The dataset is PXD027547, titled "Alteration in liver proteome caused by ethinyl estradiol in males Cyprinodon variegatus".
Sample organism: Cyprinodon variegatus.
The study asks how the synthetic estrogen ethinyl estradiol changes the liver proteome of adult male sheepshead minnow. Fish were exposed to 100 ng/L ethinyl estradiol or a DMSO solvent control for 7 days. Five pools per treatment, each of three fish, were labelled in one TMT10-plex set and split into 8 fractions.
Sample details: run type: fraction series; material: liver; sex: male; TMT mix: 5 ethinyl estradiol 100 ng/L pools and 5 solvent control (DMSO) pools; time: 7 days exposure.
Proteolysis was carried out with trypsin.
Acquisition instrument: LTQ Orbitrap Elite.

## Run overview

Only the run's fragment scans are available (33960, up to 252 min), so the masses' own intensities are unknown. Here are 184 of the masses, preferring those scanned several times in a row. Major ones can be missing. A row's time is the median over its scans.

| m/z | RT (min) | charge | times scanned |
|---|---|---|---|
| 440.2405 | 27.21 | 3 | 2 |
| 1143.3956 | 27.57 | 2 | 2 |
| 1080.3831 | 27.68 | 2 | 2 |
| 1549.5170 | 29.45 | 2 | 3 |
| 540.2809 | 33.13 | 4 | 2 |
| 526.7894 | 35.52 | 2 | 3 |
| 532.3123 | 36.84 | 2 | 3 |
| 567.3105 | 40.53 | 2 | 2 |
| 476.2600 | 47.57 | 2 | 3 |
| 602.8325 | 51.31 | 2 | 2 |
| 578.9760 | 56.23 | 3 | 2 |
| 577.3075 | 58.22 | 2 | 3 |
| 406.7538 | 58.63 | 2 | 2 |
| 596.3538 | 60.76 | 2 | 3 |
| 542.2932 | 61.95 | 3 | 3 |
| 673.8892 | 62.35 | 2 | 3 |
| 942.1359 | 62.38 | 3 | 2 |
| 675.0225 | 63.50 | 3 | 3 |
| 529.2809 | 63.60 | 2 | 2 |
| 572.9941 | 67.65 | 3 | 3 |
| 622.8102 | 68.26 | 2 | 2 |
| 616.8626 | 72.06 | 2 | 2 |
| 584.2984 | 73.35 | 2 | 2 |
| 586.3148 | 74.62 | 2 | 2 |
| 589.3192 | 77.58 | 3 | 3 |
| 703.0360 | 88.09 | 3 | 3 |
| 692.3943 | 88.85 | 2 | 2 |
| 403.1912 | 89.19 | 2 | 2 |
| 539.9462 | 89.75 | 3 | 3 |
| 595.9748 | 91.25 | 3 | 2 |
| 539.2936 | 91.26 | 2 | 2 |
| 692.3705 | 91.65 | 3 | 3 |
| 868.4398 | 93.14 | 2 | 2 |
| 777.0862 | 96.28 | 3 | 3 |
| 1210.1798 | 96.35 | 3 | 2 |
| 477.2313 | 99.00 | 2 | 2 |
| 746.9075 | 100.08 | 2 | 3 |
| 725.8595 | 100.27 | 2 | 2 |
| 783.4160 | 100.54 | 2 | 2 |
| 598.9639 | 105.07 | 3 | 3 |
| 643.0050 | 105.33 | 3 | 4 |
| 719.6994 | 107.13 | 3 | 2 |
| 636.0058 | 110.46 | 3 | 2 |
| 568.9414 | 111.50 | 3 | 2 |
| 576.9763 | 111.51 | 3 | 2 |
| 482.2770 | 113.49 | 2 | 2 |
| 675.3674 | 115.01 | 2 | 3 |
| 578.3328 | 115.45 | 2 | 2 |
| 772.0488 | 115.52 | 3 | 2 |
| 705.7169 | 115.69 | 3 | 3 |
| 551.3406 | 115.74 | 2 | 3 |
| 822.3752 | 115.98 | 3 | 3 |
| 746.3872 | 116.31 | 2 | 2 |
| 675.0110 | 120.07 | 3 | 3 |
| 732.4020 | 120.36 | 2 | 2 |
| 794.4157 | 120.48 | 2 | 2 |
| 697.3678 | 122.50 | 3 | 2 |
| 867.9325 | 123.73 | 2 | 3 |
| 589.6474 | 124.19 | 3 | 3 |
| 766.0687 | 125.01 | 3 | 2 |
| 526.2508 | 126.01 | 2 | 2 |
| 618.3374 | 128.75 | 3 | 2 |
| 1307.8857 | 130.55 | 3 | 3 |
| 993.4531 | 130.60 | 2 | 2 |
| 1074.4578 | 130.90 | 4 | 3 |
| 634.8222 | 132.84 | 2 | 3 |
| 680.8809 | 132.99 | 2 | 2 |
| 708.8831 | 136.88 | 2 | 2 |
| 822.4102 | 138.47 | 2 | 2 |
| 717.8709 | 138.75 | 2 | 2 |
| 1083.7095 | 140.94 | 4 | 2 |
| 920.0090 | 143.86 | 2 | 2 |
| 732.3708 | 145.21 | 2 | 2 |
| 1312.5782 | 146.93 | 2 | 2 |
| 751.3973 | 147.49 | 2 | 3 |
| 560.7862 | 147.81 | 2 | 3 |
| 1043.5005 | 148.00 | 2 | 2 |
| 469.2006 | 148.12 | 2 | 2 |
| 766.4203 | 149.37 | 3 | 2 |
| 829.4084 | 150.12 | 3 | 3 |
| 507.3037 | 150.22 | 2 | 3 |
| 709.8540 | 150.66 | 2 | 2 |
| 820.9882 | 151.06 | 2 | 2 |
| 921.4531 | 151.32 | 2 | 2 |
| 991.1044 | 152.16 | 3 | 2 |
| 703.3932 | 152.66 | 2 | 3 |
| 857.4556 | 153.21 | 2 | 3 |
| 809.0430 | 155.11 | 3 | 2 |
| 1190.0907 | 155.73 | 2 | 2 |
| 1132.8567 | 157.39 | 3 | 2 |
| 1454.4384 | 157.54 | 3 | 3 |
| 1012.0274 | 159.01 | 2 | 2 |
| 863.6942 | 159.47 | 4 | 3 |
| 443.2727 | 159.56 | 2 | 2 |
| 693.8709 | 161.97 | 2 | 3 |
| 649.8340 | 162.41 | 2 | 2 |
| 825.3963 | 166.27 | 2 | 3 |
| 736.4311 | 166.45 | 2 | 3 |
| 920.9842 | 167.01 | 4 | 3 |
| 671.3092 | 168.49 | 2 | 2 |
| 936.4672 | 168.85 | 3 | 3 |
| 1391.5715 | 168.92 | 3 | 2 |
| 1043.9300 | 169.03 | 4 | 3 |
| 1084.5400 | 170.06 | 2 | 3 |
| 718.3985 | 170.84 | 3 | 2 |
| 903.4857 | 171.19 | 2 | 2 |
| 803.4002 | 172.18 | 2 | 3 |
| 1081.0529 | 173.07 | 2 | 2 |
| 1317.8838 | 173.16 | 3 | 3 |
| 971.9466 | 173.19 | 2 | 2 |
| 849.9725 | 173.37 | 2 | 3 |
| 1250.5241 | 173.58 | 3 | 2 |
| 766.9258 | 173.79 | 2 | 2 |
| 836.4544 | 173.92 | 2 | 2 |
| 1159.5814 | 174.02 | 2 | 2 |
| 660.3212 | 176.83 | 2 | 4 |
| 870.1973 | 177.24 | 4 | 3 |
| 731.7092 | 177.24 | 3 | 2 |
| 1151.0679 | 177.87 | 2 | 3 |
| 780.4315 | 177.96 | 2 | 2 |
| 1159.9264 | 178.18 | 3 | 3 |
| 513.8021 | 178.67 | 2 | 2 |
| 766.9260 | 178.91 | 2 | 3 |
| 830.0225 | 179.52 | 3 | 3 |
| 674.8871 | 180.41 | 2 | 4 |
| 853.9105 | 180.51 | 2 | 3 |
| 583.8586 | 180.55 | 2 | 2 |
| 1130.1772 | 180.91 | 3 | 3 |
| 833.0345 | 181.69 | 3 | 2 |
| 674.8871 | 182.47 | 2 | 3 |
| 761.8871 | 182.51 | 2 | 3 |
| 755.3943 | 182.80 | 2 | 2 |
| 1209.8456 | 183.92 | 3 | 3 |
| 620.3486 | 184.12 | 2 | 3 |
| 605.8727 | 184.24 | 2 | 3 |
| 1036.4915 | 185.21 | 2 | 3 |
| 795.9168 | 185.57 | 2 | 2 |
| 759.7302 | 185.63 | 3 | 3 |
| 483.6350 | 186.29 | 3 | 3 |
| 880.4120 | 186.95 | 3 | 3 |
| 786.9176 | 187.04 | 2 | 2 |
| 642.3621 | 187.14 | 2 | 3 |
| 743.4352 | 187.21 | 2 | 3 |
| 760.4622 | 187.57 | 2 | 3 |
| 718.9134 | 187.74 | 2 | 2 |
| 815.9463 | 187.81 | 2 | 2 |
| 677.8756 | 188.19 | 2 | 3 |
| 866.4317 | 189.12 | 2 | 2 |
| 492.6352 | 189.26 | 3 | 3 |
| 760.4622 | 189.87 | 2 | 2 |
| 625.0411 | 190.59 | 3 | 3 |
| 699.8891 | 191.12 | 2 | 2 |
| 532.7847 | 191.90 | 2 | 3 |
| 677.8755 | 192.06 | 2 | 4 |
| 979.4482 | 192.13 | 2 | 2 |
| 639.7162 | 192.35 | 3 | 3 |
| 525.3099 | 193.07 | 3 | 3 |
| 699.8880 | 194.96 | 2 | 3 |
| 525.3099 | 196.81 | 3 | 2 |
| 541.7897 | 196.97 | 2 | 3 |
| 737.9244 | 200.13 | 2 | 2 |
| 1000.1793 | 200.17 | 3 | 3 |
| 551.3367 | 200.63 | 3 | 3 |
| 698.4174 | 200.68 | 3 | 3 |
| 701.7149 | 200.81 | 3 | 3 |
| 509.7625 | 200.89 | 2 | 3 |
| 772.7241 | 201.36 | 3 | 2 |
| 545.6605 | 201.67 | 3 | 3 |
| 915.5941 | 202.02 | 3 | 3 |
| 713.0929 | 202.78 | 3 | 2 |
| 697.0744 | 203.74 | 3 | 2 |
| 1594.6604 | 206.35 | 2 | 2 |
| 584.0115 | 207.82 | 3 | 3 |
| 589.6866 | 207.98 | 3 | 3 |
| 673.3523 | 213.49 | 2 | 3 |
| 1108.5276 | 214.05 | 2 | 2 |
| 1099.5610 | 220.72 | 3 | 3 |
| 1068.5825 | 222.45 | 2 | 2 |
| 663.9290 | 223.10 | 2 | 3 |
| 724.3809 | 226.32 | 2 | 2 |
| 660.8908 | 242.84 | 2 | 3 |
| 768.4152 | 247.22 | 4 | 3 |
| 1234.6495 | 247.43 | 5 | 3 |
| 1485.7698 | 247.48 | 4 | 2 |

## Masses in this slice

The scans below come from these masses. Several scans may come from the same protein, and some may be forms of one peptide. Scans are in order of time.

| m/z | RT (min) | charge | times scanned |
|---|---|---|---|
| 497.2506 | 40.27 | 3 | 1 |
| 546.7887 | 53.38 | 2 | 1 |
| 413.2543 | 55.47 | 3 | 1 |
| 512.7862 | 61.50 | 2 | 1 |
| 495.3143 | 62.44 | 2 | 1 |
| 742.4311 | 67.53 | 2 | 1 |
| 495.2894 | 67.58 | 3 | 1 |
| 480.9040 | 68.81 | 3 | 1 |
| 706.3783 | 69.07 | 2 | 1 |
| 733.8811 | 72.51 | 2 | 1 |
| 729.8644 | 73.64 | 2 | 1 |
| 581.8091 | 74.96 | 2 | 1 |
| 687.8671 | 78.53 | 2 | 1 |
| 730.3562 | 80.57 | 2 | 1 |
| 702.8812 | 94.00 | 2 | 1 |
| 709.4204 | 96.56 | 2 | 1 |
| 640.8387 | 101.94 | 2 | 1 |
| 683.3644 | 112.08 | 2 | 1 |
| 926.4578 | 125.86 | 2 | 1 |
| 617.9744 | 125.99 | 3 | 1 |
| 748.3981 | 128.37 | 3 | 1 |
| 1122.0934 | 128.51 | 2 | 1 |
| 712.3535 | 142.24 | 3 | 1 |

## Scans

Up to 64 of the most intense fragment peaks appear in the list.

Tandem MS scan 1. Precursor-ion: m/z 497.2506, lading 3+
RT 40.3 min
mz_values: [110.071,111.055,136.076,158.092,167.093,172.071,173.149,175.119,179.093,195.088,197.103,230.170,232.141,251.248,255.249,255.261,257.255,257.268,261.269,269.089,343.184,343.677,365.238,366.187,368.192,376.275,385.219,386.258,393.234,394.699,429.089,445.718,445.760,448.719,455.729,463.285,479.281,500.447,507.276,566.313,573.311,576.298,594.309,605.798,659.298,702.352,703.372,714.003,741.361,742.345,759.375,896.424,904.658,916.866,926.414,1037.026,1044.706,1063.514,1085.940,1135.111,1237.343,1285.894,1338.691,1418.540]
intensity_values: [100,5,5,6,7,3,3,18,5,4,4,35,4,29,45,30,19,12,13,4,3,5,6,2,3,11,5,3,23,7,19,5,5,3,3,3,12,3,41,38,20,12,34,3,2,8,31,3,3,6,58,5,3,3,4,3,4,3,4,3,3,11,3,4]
Assignment: [TMT6plex]-YNSHGEGNNLR
Chance of being right: 0.99
Fragment assignments: 110.071 [imm(H)], 136.076 [imm(Y)], 158.092 [y1-NH3], 167.093 [internal HG-CO], 172.071 [internal GN], 175.119 [y1], 195.088 [internal HG], 230.170 [whole tag], 365.238 [a1], 366.187 [b4 2+], 385.219 [y3-NH3], 393.234 [b1], 394.699 [b5 2+], 448.719 [y8 2+], 479.281 [a2], 507.276 [b2], 566.313 [a3], 573.311 [y5], 576.298 [b3-H2O], 594.309 [b3], 702.352 [y6], 741.361 [y7-H2O], 742.345 [y7-NH3], 759.375 [y7]

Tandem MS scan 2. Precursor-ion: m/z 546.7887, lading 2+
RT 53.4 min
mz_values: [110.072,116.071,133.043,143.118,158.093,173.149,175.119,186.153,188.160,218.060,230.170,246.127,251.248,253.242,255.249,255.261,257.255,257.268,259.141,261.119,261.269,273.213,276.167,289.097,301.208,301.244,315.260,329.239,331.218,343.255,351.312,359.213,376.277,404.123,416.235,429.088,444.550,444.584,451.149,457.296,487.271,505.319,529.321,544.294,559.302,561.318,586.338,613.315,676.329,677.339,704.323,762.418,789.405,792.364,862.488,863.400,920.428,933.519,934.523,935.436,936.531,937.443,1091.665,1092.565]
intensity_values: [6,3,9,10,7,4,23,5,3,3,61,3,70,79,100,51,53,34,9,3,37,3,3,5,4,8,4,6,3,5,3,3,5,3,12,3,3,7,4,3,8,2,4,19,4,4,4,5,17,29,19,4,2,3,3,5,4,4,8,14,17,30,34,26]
Assignment: [TMT6plex]-ADAGC[Carbamidomethyl]ITR
Chance of being right: 0.90
Fragment assignments: 133.043 [imm(C(cam))], 158.093 [y1-NH3], 175.119 [y1], 230.170 [whole tag], 259.141 [y2-NH3], 273.213 [a1], 276.167 [y2], 301.208 [b1], 416.235 [b2], 487.271 [b3], 544.294 [b4], 676.329 [a5], 677.339 [y6], 704.323 [b5], 792.364 [y7], 1092.565 [p]

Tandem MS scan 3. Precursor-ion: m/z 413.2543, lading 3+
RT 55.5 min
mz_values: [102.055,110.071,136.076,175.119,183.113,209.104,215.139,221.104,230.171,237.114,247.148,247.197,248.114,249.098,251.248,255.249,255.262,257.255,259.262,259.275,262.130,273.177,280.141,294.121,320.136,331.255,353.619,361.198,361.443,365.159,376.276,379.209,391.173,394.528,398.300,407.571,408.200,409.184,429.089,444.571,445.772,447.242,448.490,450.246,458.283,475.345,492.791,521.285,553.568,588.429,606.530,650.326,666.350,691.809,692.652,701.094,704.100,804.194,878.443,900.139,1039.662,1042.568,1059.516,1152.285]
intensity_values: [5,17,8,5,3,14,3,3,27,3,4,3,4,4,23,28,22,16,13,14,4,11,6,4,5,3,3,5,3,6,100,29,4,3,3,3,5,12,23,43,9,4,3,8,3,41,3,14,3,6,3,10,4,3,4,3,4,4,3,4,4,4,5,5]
Assignment: LQHAAELVK[TMT6plex]
Chance of being right: 0.99
Fragment assignments: 102.055 [imm(E)], 110.071 [imm(H)], 230.171 [whole tag], 280.141 [internal HAA], 361.198 [b3-H2O], 376.276 [y1], 379.209 [b3], 408.200 [internal QHAA], 409.184 [internal HAAE], 450.246 [b4], 475.345 [y2], 521.285 [b5], 588.429 [y3], 650.326 [b6]

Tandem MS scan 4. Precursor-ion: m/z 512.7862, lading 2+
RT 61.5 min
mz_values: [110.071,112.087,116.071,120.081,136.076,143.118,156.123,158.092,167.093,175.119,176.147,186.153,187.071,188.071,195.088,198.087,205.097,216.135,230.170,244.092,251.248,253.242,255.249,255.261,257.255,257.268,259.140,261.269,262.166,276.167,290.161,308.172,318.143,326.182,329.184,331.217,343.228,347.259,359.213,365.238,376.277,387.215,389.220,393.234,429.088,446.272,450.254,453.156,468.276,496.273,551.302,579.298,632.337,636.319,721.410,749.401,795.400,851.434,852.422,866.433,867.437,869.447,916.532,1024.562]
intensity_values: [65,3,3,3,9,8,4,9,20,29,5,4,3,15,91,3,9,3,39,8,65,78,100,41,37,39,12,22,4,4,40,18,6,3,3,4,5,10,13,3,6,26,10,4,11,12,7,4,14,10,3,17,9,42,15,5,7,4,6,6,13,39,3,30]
Assignment: [TMT6plex]-YGEGITR
Chance of being right: 0.90
Fragment assignments: 112.087 [imm(R-NH3)], 136.076 [imm(Y)], 158.092 [y1-NH3], 175.119 [y1], 230.170 [whole tag], 259.140 [y2-NH3], 276.167 [y2], 365.238 [a1], 393.234 [b1], 446.272 [y4], 450.254 [b2], 551.302 [a3], 579.298 [b3], 632.337 [y6], 636.319 [b4], 721.410 [a5], 749.401 [b5], 1024.562 [p]

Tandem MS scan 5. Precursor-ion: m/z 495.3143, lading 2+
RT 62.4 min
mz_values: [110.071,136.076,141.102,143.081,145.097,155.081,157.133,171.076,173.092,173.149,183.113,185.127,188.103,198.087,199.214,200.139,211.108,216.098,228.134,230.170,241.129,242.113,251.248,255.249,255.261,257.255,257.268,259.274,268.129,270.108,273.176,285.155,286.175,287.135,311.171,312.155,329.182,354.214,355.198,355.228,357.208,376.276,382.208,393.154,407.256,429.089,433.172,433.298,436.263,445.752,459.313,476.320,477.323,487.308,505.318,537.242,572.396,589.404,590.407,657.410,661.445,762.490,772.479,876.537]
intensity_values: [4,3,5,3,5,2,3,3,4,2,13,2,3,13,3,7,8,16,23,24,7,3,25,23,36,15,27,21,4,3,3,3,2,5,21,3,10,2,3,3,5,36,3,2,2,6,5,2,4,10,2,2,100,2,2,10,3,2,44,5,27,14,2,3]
Assignment: INTAITK[TMT6plex]
Chance of being right: 0.99
Fragment assignments: 145.097 [internal TA-CO], 155.081 [internal TA-H2O], 157.133 [internal AI-CO], 173.092 [internal TA], 185.127 [internal AI], 188.103 [internal NT-CO], 198.087 [internal NT-H2O], 200.139 [a2], 211.108 [b2-NH3], 216.098 [internal NT], 228.134 [b2], 230.170 [whole tag], 286.175 [internal TAI], 287.135 [internal NTA], 311.171 [b3-H2O], 312.155 [b3-NH3], 329.182 [b3], 376.276 [y1], 382.208 [b4-H2O], 459.313 [y2-H2O], 477.323 [y2], 572.396 [y3-H2O], 590.407 [y3], 661.445 [y4], 762.490 [y5], 876.537 [y6]

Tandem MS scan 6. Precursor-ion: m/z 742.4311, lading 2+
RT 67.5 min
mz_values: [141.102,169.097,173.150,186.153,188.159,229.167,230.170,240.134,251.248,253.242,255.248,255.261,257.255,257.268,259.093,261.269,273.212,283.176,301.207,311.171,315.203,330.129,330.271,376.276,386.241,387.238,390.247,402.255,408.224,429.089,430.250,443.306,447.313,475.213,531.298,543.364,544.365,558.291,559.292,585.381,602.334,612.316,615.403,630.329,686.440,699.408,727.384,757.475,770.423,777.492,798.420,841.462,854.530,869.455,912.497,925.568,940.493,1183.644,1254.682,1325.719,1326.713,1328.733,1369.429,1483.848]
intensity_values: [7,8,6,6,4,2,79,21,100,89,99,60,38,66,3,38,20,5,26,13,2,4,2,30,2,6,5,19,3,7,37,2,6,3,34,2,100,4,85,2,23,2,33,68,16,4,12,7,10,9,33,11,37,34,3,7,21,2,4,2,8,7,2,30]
Assignment: [TMT6plex]-AEEAPAAAPAK[TMT6plex]
Chance of being right: 0.99
Fragment assignments: 141.102 [internal AP-CO], 169.097 [internal AP], 230.170 [whole tag], 240.134 [internal APA], 259.093 [internal EE], 273.212 [a1], 301.207 [b1], 311.171 [internal APAA], 330.129 [internal EEA], 376.276 [y1], 402.255 [a2], 408.224 [internal PAAAP], 430.250 [b2], 447.313 [y2], 531.298 [a3], 544.365 [y3], 559.292 [b3], 602.334 [a4], 612.316 [b4-H2O], 615.403 [y4], 630.329 [b4], 686.440 [y5], 727.384 [b5], 757.475 [y6], 770.423 [a6], 798.420 [b6], 841.462 [a7], 854.530 [y7], 869.455 [b7], 912.497 [a8], 925.568 [y8], 940.493 [b8], 1183.644 [y10], 1483.848 [p]

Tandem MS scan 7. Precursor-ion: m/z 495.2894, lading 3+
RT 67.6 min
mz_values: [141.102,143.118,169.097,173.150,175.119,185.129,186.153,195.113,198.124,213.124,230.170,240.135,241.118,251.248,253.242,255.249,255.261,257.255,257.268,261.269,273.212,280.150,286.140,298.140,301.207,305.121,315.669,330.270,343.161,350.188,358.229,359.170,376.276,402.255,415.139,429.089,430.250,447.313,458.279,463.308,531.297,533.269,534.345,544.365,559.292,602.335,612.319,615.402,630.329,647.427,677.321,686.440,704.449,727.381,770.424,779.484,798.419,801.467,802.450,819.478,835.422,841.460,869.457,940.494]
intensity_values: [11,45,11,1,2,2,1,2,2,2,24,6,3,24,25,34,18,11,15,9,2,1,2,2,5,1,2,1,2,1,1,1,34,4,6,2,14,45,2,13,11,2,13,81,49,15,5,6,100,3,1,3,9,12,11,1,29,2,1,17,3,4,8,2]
Same neutral mass as scan 6, in a different charge state and at about the same time. Shared peaks include scan 6's b6, b7, b8, y1, y2, y3, y4 and y5.
Assignment: [TMT6plex]-AEEAPAAAPAK[TMT6plex]
Chance of being right: 0.99
Fragment assignments: 141.102 [internal AP-CO], 169.097 [internal AP], 230.170 [whole tag], 240.135 [internal APA], 273.212 [a1], 298.140 [internal EAP], 301.207 [b1], 376.276 [y1], 402.255 [a2], 430.250 [b2], 447.313 [y2], 531.297 [a3], 544.365 [y3], 559.292 [b3], 602.335 [a4], 612.319 [b4-H2O], 615.402 [y4], 630.329 [b4], 686.440 [y5], 727.381 [b5], 770.424 [a6], 798.419 [b6], 841.460 [a7], 869.457 [b7], 940.494 [b8]

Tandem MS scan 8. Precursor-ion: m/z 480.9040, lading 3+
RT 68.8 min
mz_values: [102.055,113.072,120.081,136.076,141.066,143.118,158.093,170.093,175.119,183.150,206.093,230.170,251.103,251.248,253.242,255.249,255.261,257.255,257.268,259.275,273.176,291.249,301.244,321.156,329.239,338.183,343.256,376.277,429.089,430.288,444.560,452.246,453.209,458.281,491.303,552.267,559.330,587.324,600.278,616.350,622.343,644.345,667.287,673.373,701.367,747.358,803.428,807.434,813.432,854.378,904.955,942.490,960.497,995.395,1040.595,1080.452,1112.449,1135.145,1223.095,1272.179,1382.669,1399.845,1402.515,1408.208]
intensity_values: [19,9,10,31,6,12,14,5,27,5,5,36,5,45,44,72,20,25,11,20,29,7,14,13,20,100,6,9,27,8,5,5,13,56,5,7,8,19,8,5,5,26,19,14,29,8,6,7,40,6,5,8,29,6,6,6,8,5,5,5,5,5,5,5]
Assignment: [TMT6plex]-VEEGGMGVDYR
Chance of being right: 0.75
Fragment assignments: 102.055 [imm(E)], 136.076 [imm(Y)], 158.093 [y1-NH3], 175.119 [y1], 230.170 [whole tag], 301.244 [a1], 321.156 [y2-NH3], 329.239 [b1], 338.183 [y2], 430.288 [a2], 453.209 [y3], 458.281 [b2], 559.330 [a3], 587.324 [b3], 616.350 [a4], 644.345 [b4], 673.373 [a5], 701.367 [b5], 854.378 [y8]

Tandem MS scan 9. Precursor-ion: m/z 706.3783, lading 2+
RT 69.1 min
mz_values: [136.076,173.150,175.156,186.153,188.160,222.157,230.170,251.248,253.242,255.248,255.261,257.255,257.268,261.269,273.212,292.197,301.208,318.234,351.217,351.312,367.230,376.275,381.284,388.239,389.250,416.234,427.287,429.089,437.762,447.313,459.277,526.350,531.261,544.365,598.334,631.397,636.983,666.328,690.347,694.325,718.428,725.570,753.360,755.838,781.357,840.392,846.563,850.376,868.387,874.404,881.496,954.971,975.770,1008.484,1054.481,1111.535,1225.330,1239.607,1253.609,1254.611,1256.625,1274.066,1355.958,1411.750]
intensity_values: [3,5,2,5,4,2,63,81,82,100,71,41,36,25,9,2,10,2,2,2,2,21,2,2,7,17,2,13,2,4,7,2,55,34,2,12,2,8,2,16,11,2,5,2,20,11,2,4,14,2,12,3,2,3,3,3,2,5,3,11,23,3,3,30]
Assignment: [TMT6plex]-ADDYSSPAK[TMT6plex]
Chance of being right: 0.99
Fragment assignments: 136.076 [imm(Y)], 230.170 [whole tag], 273.212 [a1], 301.208 [b1], 376.275 [y1], 388.239 [a2], 416.234 [b2], 447.313 [y2], 531.261 [b3], 544.365 [y3], 631.397 [y4], 666.328 [a4], 694.325 [b4], 718.428 [y5], 753.360 [a5], 781.357 [b5], 840.392 [a6], 850.376 [b6-H2O], 868.387 [b6], 881.496 [y6], 1411.750 [p]

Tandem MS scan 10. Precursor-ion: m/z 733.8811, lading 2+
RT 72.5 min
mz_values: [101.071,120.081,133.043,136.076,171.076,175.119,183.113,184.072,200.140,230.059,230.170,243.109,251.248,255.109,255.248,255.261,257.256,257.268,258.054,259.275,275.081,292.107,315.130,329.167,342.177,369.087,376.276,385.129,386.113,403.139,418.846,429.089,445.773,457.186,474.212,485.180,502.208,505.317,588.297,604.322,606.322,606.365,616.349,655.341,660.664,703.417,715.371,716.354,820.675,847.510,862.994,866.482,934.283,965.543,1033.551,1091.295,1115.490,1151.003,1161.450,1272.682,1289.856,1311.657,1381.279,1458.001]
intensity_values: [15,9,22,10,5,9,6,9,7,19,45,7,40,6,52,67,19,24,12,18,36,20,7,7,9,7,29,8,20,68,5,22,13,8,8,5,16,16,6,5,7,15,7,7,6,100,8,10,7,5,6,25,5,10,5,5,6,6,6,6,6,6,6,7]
Assignment: C[Carbamidomethyl]NQVVYPTEK[TMT6plex]
Chance of being right: 0.99
Fragment assignments: 101.071 [imm(Q)], 133.043 [a1], 136.076 [imm(Y)], 230.170 [whole tag], 258.054 [b2-NH3], 275.081 [b2], 342.177 [internal NQV], 376.276 [y1], 385.129 [b3-H2O], 386.113 [b3-NH3], 403.139 [b3], 474.212 [a4], 485.180 [b4-NH3], 502.208 [b4], 505.317 [y2], 606.365 [y3], 703.417 [y4], 866.482 [y5], 965.543 [y6]

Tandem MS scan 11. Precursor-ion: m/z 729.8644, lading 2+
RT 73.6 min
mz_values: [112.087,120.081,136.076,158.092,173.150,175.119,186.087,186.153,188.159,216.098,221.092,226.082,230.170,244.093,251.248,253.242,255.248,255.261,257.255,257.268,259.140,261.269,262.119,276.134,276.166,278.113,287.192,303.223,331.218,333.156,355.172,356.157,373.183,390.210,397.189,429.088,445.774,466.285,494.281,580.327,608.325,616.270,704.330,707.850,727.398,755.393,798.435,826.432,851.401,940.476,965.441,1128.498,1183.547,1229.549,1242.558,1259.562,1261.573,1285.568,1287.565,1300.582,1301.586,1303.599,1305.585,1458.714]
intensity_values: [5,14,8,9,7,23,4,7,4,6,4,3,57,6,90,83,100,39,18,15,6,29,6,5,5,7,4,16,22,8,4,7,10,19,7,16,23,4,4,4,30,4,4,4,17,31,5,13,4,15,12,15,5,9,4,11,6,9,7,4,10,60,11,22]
Assignment: [TMT6plex]-TYGGFANENTR
Chance of being right: 0.99
Fragment assignments: 112.087 [imm(R-NH3)], 120.081 [imm(F)], 136.076 [imm(Y)], 158.092 [y1-NH3], 175.119 [y1], 230.170 [whole tag], 259.140 [y2-NH3], 262.119 [internal GGF], 276.134 [internal GFA], 276.166 [y2], 278.113 [internal YGG], 303.223 [a1], 331.218 [b1], 333.156 [internal FAN], 373.183 [y3-NH3], 390.210 [y3], 466.285 [a2], 494.281 [b2], 580.327 [a4], 608.325 [b4], 616.270 [y5-NH3], 704.330 [y6], 727.398 [a5], 755.393 [b5], 798.435 [a6], 826.432 [b6], 851.401 [y7], 940.476 [b7], 965.441 [y9], 1128.498 [y10], 1183.547 [b9], 1458.714 [p]

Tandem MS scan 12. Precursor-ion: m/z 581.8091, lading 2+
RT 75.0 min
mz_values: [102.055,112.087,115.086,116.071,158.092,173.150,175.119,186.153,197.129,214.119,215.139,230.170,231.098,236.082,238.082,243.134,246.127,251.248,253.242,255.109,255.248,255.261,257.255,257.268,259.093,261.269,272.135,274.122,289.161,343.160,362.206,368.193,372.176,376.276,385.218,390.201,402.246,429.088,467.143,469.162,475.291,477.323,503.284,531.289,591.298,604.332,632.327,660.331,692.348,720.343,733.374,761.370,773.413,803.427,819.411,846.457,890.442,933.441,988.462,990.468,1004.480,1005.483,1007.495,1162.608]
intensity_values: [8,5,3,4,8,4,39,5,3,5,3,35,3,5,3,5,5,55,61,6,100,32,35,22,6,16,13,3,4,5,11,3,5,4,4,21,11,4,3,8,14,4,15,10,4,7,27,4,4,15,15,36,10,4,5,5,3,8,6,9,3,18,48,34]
Assignment: [TMT6plex]-C[Carbamidomethyl]IEELNR
Chance of being right: 0.90
Fragment assignments: 102.055 [imm(E)], 112.087 [imm(R-NH3)], 158.092 [y1-NH3], 175.119 [y1], 230.170 [whole tag], 272.135 [y2-NH3], 289.161 [y2], 362.206 [a1], 372.176 [internal IEE], 385.218 [y3-NH3], 390.201 [b1], 402.246 [y3], 475.291 [a2], 503.284 [b2], 531.289 [y4], 604.332 [a3], 632.327 [b3], 660.331 [y5], 733.374 [a4], 761.370 [b4], 773.413 [y6], 1162.608 [p]

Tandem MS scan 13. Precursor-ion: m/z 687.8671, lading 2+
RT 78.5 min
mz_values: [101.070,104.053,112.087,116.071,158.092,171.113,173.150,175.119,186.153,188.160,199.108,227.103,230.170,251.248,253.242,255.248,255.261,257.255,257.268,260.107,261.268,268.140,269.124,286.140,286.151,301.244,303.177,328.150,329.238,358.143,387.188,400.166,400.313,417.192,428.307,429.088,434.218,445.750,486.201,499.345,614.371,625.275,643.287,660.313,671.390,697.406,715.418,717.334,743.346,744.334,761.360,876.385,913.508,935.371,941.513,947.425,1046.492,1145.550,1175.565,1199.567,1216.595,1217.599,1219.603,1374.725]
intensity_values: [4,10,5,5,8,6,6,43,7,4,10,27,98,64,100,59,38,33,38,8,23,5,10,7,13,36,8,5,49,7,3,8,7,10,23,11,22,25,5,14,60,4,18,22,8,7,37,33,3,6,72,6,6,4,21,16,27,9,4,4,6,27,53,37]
Assignment: [TMT6plex]-VVADTPEMQR
Chance of being right: 0.99
Fragment assignments: 101.070 [imm(Q)], 104.053 [imm(M)], 112.087 [imm(R-NH3)], 158.092 [y1-NH3], 175.119 [y1], 230.170 [whole tag], 286.140 [internal VAD], 286.151 [y2-NH3], 301.244 [a1], 303.177 [y2], 328.150 [internal TPE], 329.238 [b1], 358.143 [internal PEM], 387.188 [internal VADT], 400.313 [a2], 417.192 [y3-NH3], 428.307 [b2], 434.218 [y3], 486.201 [internal PEMQ], 499.345 [b3], 614.371 [b4], 643.287 [y5-NH3], 660.313 [y5], 697.406 [b5-H2O], 715.418 [b5], 743.346 [y6-H2O], 744.334 [y6-NH3], 761.360 [y6], 876.385 [y7], 941.513 [b7], 947.425 [y8], 1046.492 [y9], 1374.725 [p]

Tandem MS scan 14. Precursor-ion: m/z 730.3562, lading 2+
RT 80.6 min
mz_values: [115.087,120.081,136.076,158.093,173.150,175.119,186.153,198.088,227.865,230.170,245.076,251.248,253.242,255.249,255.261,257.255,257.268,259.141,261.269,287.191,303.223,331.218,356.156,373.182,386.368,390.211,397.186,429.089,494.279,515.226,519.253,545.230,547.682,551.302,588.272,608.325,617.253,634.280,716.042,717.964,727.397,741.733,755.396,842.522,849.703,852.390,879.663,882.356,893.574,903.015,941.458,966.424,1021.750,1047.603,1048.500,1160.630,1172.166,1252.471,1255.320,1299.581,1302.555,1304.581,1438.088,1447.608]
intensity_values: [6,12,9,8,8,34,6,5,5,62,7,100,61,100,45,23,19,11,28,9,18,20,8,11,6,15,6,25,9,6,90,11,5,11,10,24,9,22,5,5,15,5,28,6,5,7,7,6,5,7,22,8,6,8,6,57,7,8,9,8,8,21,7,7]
Against scan 11, the neutral mass is about 0.98 Da heavier. Recurring here: that scan's b1, b2, b4, b5, y1 and y3. Moved by the same mass: scan 11's b7 to 941.458, y7 to 852.390, y9 to 966.424.
Assignment: [TMT6plex]-TYGGFAN[Deamidated]ENTR
Chance of being right: 0.99
Fragment assignments: 120.081 [imm(F)], 136.076 [imm(Y)], 158.093 [y1-NH3], 175.119 [y1], 230.170 [whole tag], 259.141 [y2-NH3], 303.223 [a1], 331.218 [b1], 373.182 [y3-NH3], 390.211 [y3], 494.279 [b2], 519.253 [y4], 551.302 [b3], 608.325 [b4], 617.253 [y5-NH3], 634.280 [y5], 727.397 [a5], 755.396 [b5], 852.390 [y7], 941.458 [b7], 966.424 [y9]

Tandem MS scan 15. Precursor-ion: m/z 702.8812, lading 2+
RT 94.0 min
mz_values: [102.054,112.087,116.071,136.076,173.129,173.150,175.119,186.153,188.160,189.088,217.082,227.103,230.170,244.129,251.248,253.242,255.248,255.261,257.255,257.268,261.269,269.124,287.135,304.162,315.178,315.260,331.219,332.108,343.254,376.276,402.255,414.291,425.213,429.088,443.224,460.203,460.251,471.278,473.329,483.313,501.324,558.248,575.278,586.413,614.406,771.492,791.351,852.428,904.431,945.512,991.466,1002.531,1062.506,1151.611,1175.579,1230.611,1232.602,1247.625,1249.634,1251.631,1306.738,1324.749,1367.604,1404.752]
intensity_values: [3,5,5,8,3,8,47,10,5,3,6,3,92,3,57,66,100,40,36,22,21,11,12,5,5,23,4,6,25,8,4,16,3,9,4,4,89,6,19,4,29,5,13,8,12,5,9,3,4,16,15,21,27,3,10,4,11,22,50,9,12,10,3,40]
Assignment: [TMT6plex]-LASISEDGVER
Chance of being right: 0.99
Fragment assignments: 102.054 [imm(E)], 112.087 [imm(R-NH3)], 175.119 [y1], 230.170 [whole tag], 287.135 [y2-NH3], 304.162 [y2], 315.260 [a1], 332.108 [internal SED], 343.254 [b1], 414.291 [b2], 443.224 [y4-NH3], 460.251 [y4], 473.329 [a3], 483.313 [b3-H2O], 501.324 [b3], 558.248 [y5-NH3], 575.278 [y5], 586.413 [a4], 614.406 [b4], 791.351 [y7], 904.431 [y8], 945.512 [b7], 991.466 [y9], 1002.531 [b8], 1062.506 [y10], 1404.752 [p]

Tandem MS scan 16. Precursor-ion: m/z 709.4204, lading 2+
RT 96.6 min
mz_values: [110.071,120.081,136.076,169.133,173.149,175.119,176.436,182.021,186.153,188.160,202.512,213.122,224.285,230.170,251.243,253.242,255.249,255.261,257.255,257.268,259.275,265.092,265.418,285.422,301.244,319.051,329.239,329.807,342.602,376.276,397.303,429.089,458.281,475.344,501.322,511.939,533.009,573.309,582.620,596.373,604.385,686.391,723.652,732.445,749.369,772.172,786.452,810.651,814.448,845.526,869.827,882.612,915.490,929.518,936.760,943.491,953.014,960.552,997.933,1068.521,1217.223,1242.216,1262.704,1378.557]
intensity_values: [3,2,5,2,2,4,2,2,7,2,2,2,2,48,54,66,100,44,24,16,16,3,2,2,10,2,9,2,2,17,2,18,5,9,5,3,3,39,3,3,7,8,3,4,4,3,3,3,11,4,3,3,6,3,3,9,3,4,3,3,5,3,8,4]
Assignment: [TMT6plex]-VEDIQEVK[TMT6plex]
Chance of being right: 0.99
Fragment assignments: 230.170 [whole tag], 301.244 [a1], 329.239 [b1], 376.276 [y1], 458.281 [b2], 475.344 [y2], 573.309 [b3], 604.385 [y3], 686.391 [b4], 732.445 [y4], 786.452 [a5], 814.448 [b5], 845.526 [y5], 943.491 [b6], 960.552 [y6]

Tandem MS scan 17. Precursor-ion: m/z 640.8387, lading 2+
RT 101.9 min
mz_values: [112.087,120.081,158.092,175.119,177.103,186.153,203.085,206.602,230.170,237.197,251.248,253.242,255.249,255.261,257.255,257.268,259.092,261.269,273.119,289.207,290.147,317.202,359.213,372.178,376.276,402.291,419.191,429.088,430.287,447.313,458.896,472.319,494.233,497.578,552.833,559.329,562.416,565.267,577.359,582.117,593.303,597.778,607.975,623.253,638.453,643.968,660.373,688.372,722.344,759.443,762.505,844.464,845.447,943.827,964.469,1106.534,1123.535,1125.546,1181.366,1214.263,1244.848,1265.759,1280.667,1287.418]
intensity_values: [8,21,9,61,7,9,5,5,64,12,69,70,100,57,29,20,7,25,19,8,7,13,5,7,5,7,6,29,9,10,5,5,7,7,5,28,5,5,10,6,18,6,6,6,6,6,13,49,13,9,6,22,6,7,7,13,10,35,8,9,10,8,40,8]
Assignment: [TMT6plex]-SLEEVGFDR
Chance of being right: 0.99
Fragment assignments: 112.087 [imm(R-NH3)], 120.081 [imm(F)], 158.092 [y1-NH3], 175.119 [y1], 230.170 [whole tag], 273.119 [y2-NH3], 289.207 [a1], 290.147 [y2], 317.202 [b1], 372.178 [internal LEE], 402.291 [a2], 419.191 [internal VGFD], 430.287 [b2], 494.233 [y4], 559.329 [b3], 593.303 [y5], 660.373 [a4], 688.372 [b4], 722.344 [y6], 844.464 [b6], 964.469 [y8], 1280.667 [p]

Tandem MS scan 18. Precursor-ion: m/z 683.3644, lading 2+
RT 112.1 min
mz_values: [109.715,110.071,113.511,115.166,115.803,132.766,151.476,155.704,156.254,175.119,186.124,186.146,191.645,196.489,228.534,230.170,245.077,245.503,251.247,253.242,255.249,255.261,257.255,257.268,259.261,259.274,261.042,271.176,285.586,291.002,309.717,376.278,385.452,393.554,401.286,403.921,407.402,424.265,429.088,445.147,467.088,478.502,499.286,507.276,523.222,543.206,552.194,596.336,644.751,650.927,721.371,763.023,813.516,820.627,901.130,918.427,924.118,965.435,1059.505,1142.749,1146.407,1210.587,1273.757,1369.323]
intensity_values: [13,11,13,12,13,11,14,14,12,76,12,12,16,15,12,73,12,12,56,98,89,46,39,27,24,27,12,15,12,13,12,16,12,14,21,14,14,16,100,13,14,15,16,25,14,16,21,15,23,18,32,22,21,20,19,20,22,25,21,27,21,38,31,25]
Assignment: [TMT6plex]-YNVDEDLLR
Chance of being right: 0.50
Fragment assignments: 175.119 [y1], 230.170 [whole tag], 271.176 [y2-NH3], 401.286 [y3], 499.286 [y4-NH3], 507.276 [b2], 721.371 [b4], 965.435 [b6]

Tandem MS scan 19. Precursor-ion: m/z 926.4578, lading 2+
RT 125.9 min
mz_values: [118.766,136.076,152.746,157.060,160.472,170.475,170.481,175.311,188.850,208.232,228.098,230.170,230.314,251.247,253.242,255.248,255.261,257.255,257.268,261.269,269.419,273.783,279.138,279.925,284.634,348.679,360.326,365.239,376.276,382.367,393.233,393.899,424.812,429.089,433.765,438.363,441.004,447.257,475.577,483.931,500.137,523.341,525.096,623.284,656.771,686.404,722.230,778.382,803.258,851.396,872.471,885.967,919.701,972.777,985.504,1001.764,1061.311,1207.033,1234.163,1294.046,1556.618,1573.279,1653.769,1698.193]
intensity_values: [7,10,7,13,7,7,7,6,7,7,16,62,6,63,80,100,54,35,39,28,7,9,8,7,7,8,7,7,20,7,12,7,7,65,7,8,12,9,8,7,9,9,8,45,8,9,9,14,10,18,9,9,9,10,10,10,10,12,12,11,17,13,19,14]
Assignment: [TMT6plex]-YDDVEEAN[Deamidated]YFK[TMT6plex]
Chance of being right: 0.55
Fragment assignments: 136.076 [imm(Y)], 230.170 [whole tag], 365.239 [a1], 376.276 [y1], 393.233 [b1], 523.341 [y2], 623.284 [b3], 686.404 [y3], 851.396 [b5], 872.471 [y5]

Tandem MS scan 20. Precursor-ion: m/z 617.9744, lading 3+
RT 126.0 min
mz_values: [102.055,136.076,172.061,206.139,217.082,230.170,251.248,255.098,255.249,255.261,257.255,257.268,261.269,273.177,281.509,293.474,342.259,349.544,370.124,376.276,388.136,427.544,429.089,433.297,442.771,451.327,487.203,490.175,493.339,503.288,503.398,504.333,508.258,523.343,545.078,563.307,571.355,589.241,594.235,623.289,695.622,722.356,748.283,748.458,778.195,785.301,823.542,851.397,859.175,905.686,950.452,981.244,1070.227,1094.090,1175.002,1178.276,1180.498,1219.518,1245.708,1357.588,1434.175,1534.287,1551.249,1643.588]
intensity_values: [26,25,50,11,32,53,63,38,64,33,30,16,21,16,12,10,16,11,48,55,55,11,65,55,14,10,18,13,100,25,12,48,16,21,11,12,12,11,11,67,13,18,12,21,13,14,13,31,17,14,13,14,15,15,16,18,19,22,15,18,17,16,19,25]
Assignment: [TMT6plex]-YDDVEEAN[Deamidated]YFK[TMT6plex]
Chance of being right: 0.60
Fragment assignments: 102.055 [imm(E)], 136.076 [imm(Y)], 230.170 [whole tag], 376.276 [y1], 508.258 [b2], 523.343 [y2], 623.289 [b3], 722.356 [b4], 851.397 [b5]

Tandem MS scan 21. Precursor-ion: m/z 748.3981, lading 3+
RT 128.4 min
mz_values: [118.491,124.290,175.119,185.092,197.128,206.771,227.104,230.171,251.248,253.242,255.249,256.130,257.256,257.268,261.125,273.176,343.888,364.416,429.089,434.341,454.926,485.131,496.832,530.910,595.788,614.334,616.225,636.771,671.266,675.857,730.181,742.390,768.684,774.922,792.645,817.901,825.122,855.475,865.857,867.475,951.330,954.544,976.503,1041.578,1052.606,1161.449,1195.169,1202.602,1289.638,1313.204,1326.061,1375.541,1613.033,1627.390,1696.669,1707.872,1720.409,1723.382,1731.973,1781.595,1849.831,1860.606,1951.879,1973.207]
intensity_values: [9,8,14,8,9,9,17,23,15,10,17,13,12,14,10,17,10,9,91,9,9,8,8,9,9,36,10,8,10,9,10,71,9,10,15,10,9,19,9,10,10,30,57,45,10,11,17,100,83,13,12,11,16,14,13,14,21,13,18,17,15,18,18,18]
Assignment: [TMT6plex]-GPTEQLVSPEPEVYAIER
Chance of being right: 0.90
Fragment assignments: 175.119 [y1], 230.171 [whole tag], 614.334 [b4], 742.390 [b5], 855.475 [b6], 954.544 [b7], 976.503 [y8], 1041.578 [b8], 1202.602 [y10], 1289.638 [y11]

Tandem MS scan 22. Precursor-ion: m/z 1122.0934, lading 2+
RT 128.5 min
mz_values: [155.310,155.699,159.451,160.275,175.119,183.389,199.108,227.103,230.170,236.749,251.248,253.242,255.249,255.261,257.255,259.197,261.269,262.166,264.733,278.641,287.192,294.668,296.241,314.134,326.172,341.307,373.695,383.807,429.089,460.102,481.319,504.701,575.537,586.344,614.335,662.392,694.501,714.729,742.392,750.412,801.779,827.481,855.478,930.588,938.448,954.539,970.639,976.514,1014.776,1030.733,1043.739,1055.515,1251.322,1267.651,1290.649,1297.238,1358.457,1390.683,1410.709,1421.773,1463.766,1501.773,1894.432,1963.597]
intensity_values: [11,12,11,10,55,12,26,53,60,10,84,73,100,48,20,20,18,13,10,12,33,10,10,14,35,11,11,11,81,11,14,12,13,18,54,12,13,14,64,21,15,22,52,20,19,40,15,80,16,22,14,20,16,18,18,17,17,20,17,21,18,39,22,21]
Same neutral mass as scan 21, at another charge and at about the same time. Recurring here: that scan's b4, b5, b6, b7, y1 and y8.
Assignment: [TMT6plex]-GPTEQLVSPEPEVYAIER
Chance of being right: 0.90
Fragment assignments: 175.119 [y1], 230.170 [whole tag], 259.197 [a1], 287.192 [b1], 314.134 [internal SPE], 326.172 [internal PEV], 614.335 [b4], 742.392 [b5], 750.412 [y6], 827.481 [a6], 855.478 [b6], 954.539 [b7], 976.514 [y8], 1501.773 [y13]

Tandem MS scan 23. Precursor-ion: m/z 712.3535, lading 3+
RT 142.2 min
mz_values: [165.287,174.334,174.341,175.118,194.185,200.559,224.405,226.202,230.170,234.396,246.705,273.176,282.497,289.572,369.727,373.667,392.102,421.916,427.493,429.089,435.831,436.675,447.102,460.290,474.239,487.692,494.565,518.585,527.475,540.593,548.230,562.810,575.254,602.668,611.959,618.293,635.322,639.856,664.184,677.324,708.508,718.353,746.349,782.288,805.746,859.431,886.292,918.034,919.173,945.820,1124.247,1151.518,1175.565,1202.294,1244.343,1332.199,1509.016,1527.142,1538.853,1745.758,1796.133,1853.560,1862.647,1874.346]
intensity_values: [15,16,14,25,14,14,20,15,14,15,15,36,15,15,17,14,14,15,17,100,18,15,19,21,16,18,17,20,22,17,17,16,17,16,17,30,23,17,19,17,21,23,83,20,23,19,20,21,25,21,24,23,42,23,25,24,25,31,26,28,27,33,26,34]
Assignment: [TMT6plex]-DESGQLTPTSWEDALTR
Chance of being right: 0.90
Fragment assignments: 175.118 [y1], 230.170 [whole tag], 460.290 [y4], 474.239 [b2], 618.293 [b4], 718.353 [a5], 746.349 [b5], 859.431 [b6], 1175.565 [y10]

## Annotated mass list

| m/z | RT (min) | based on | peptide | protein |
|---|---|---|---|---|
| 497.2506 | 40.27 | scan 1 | [TMT6plex]-YNSHGEGNNLR | Protein phosphatase 1A (A0A3Q2CL61) |
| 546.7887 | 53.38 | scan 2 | [TMT6plex]-ADAGC[Carbamidomethyl]ITR | NADH-ubiquinone oxidoreductase 75 kDa subunit, mitochondrial (A0A3Q2FNI3) |
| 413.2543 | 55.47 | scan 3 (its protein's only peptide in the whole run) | LQHAAELVK[TMT6plex] | Programmed cell death 6-interacting protein (A0A3Q2CKJ8) (rests on one peptide) |
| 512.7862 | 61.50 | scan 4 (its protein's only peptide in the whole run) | [TMT6plex]-YGEGITR | Crystallin, lambda 1 (A0A3Q2D7C1) (rests on one peptide) |
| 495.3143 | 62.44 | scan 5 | INTAITK[TMT6plex] | H15 domain-containing protein (A0A3Q2DNP9) |
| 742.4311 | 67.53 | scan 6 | [TMT6plex]-AEEAPAAAPAK[TMT6plex] | H15 domain-containing protein (A0A3Q2DNP9) |
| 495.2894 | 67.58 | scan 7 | [TMT6plex]-AEEAPAAAPAK[TMT6plex] | H15 domain-containing protein (A0A3Q2DNP9) |
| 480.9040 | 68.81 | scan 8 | [TMT6plex]-VEEGGMGVDYR (uncertain) | - |
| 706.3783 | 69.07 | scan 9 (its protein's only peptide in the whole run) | [TMT6plex]-ADDYSSPAK[TMT6plex] | OCIAD1 (rests on one peptide) |
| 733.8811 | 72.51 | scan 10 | C[Carbamidomethyl]NQVVYPTEK[TMT6plex] | LIM and SH3 domain protein 1 (A0A3Q2E3X3) |
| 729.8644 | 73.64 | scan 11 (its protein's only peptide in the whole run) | [TMT6plex]-TYGGFANENTR | Heme binding protein 2 (A0A3Q2G4X8) (rests on one peptide) |
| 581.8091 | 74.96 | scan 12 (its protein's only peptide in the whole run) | [TMT6plex]-C[Carbamidomethyl]IEELNR | Proteasome subunit beta (A0A3Q2D826) (rests on one peptide) |
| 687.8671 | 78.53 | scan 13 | [TMT6plex]-VVADTPEMQR | LIM and SH3 domain protein 1 (A0A3Q2E3X3) |
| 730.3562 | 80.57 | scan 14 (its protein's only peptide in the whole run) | [TMT6plex]-TYGGFAN[Deamidated]ENTR | Heme binding protein 2 (A0A3Q2G4X8) (rests on one peptide) |
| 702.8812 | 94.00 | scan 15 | [TMT6plex]-LASISEDGVER | Proteasome subunit beta (A0A3Q2D7G2) |
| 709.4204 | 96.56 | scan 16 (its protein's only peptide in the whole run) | [TMT6plex]-VEDIQEVK[TMT6plex] | Citramalyl-CoA lyase, mitochondrial (A0A3Q2EHT9) (rests on one peptide) |
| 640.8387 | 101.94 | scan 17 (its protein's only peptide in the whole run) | [TMT6plex]-SLEEVGFDR | Si:ch211-175m2.5 (A0A3Q2DFW1) (rests on one peptide) |
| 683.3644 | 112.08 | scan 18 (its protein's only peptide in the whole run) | [TMT6plex]-YNVDEDLLR (only a guess) | 54 kDa nucleoporin (A0A3Q2D3X8), if the peptide is right (rests on one peptide) |
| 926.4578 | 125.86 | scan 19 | [TMT6plex]-YDDVEEAN[Deamidated]YFK[TMT6plex] (uncertain) | NADH-ubiquinone oxidoreductase 75 kDa subunit, mitochondrial (A0A3Q2FNI3), if the peptide is right |
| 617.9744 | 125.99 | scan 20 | [TMT6plex]-YDDVEEAN[Deamidated]YFK[TMT6plex] (uncertain) | NADH-ubiquinone oxidoreductase 75 kDa subunit, mitochondrial (A0A3Q2FNI3), if the peptide is right |
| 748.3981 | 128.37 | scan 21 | [TMT6plex]-GPTEQLVSPEPEVYAIER | Protein phosphatase 1A (A0A3Q2CL61) |
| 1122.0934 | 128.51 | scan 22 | [TMT6plex]-GPTEQLVSPEPEVYAIER | Protein phosphatase 1A (A0A3Q2CL61) |
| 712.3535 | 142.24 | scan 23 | [TMT6plex]-DESGQLTPTSWEDALTR | NADH-ubiquinone oxidoreductase 75 kDa subunit, mitochondrial (A0A3Q2FNI3) |

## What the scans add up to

- Scans 1, 21 and 22: 2 peptides of Protein phosphatase 1A (A0A3Q2CL61). These scans cover residues 13-23 and 210-227 of its 386 residues.
- Scans 2 and 23: 2 peptides of NADH-ubiquinone oxidoreductase 75 kDa subunit, mitochondrial (A0A3Q2FNI3). These scans cover residues 313-329 and 554-561 of its 731 residues. Scans 19 and 20 may belong here too.
- Scans 5, 6 and 7: 2 peptides of H15 domain-containing protein (A0A3Q2DNP9). These scans cover residues 2-12 and 73-79 of its 113 residues.
- Scans 10 and 13: 2 peptides of LIM and SH3 domain protein 1 (A0A3Q2E3X3). These scans cover residues 8-17 and 100-109 of its 235 residues.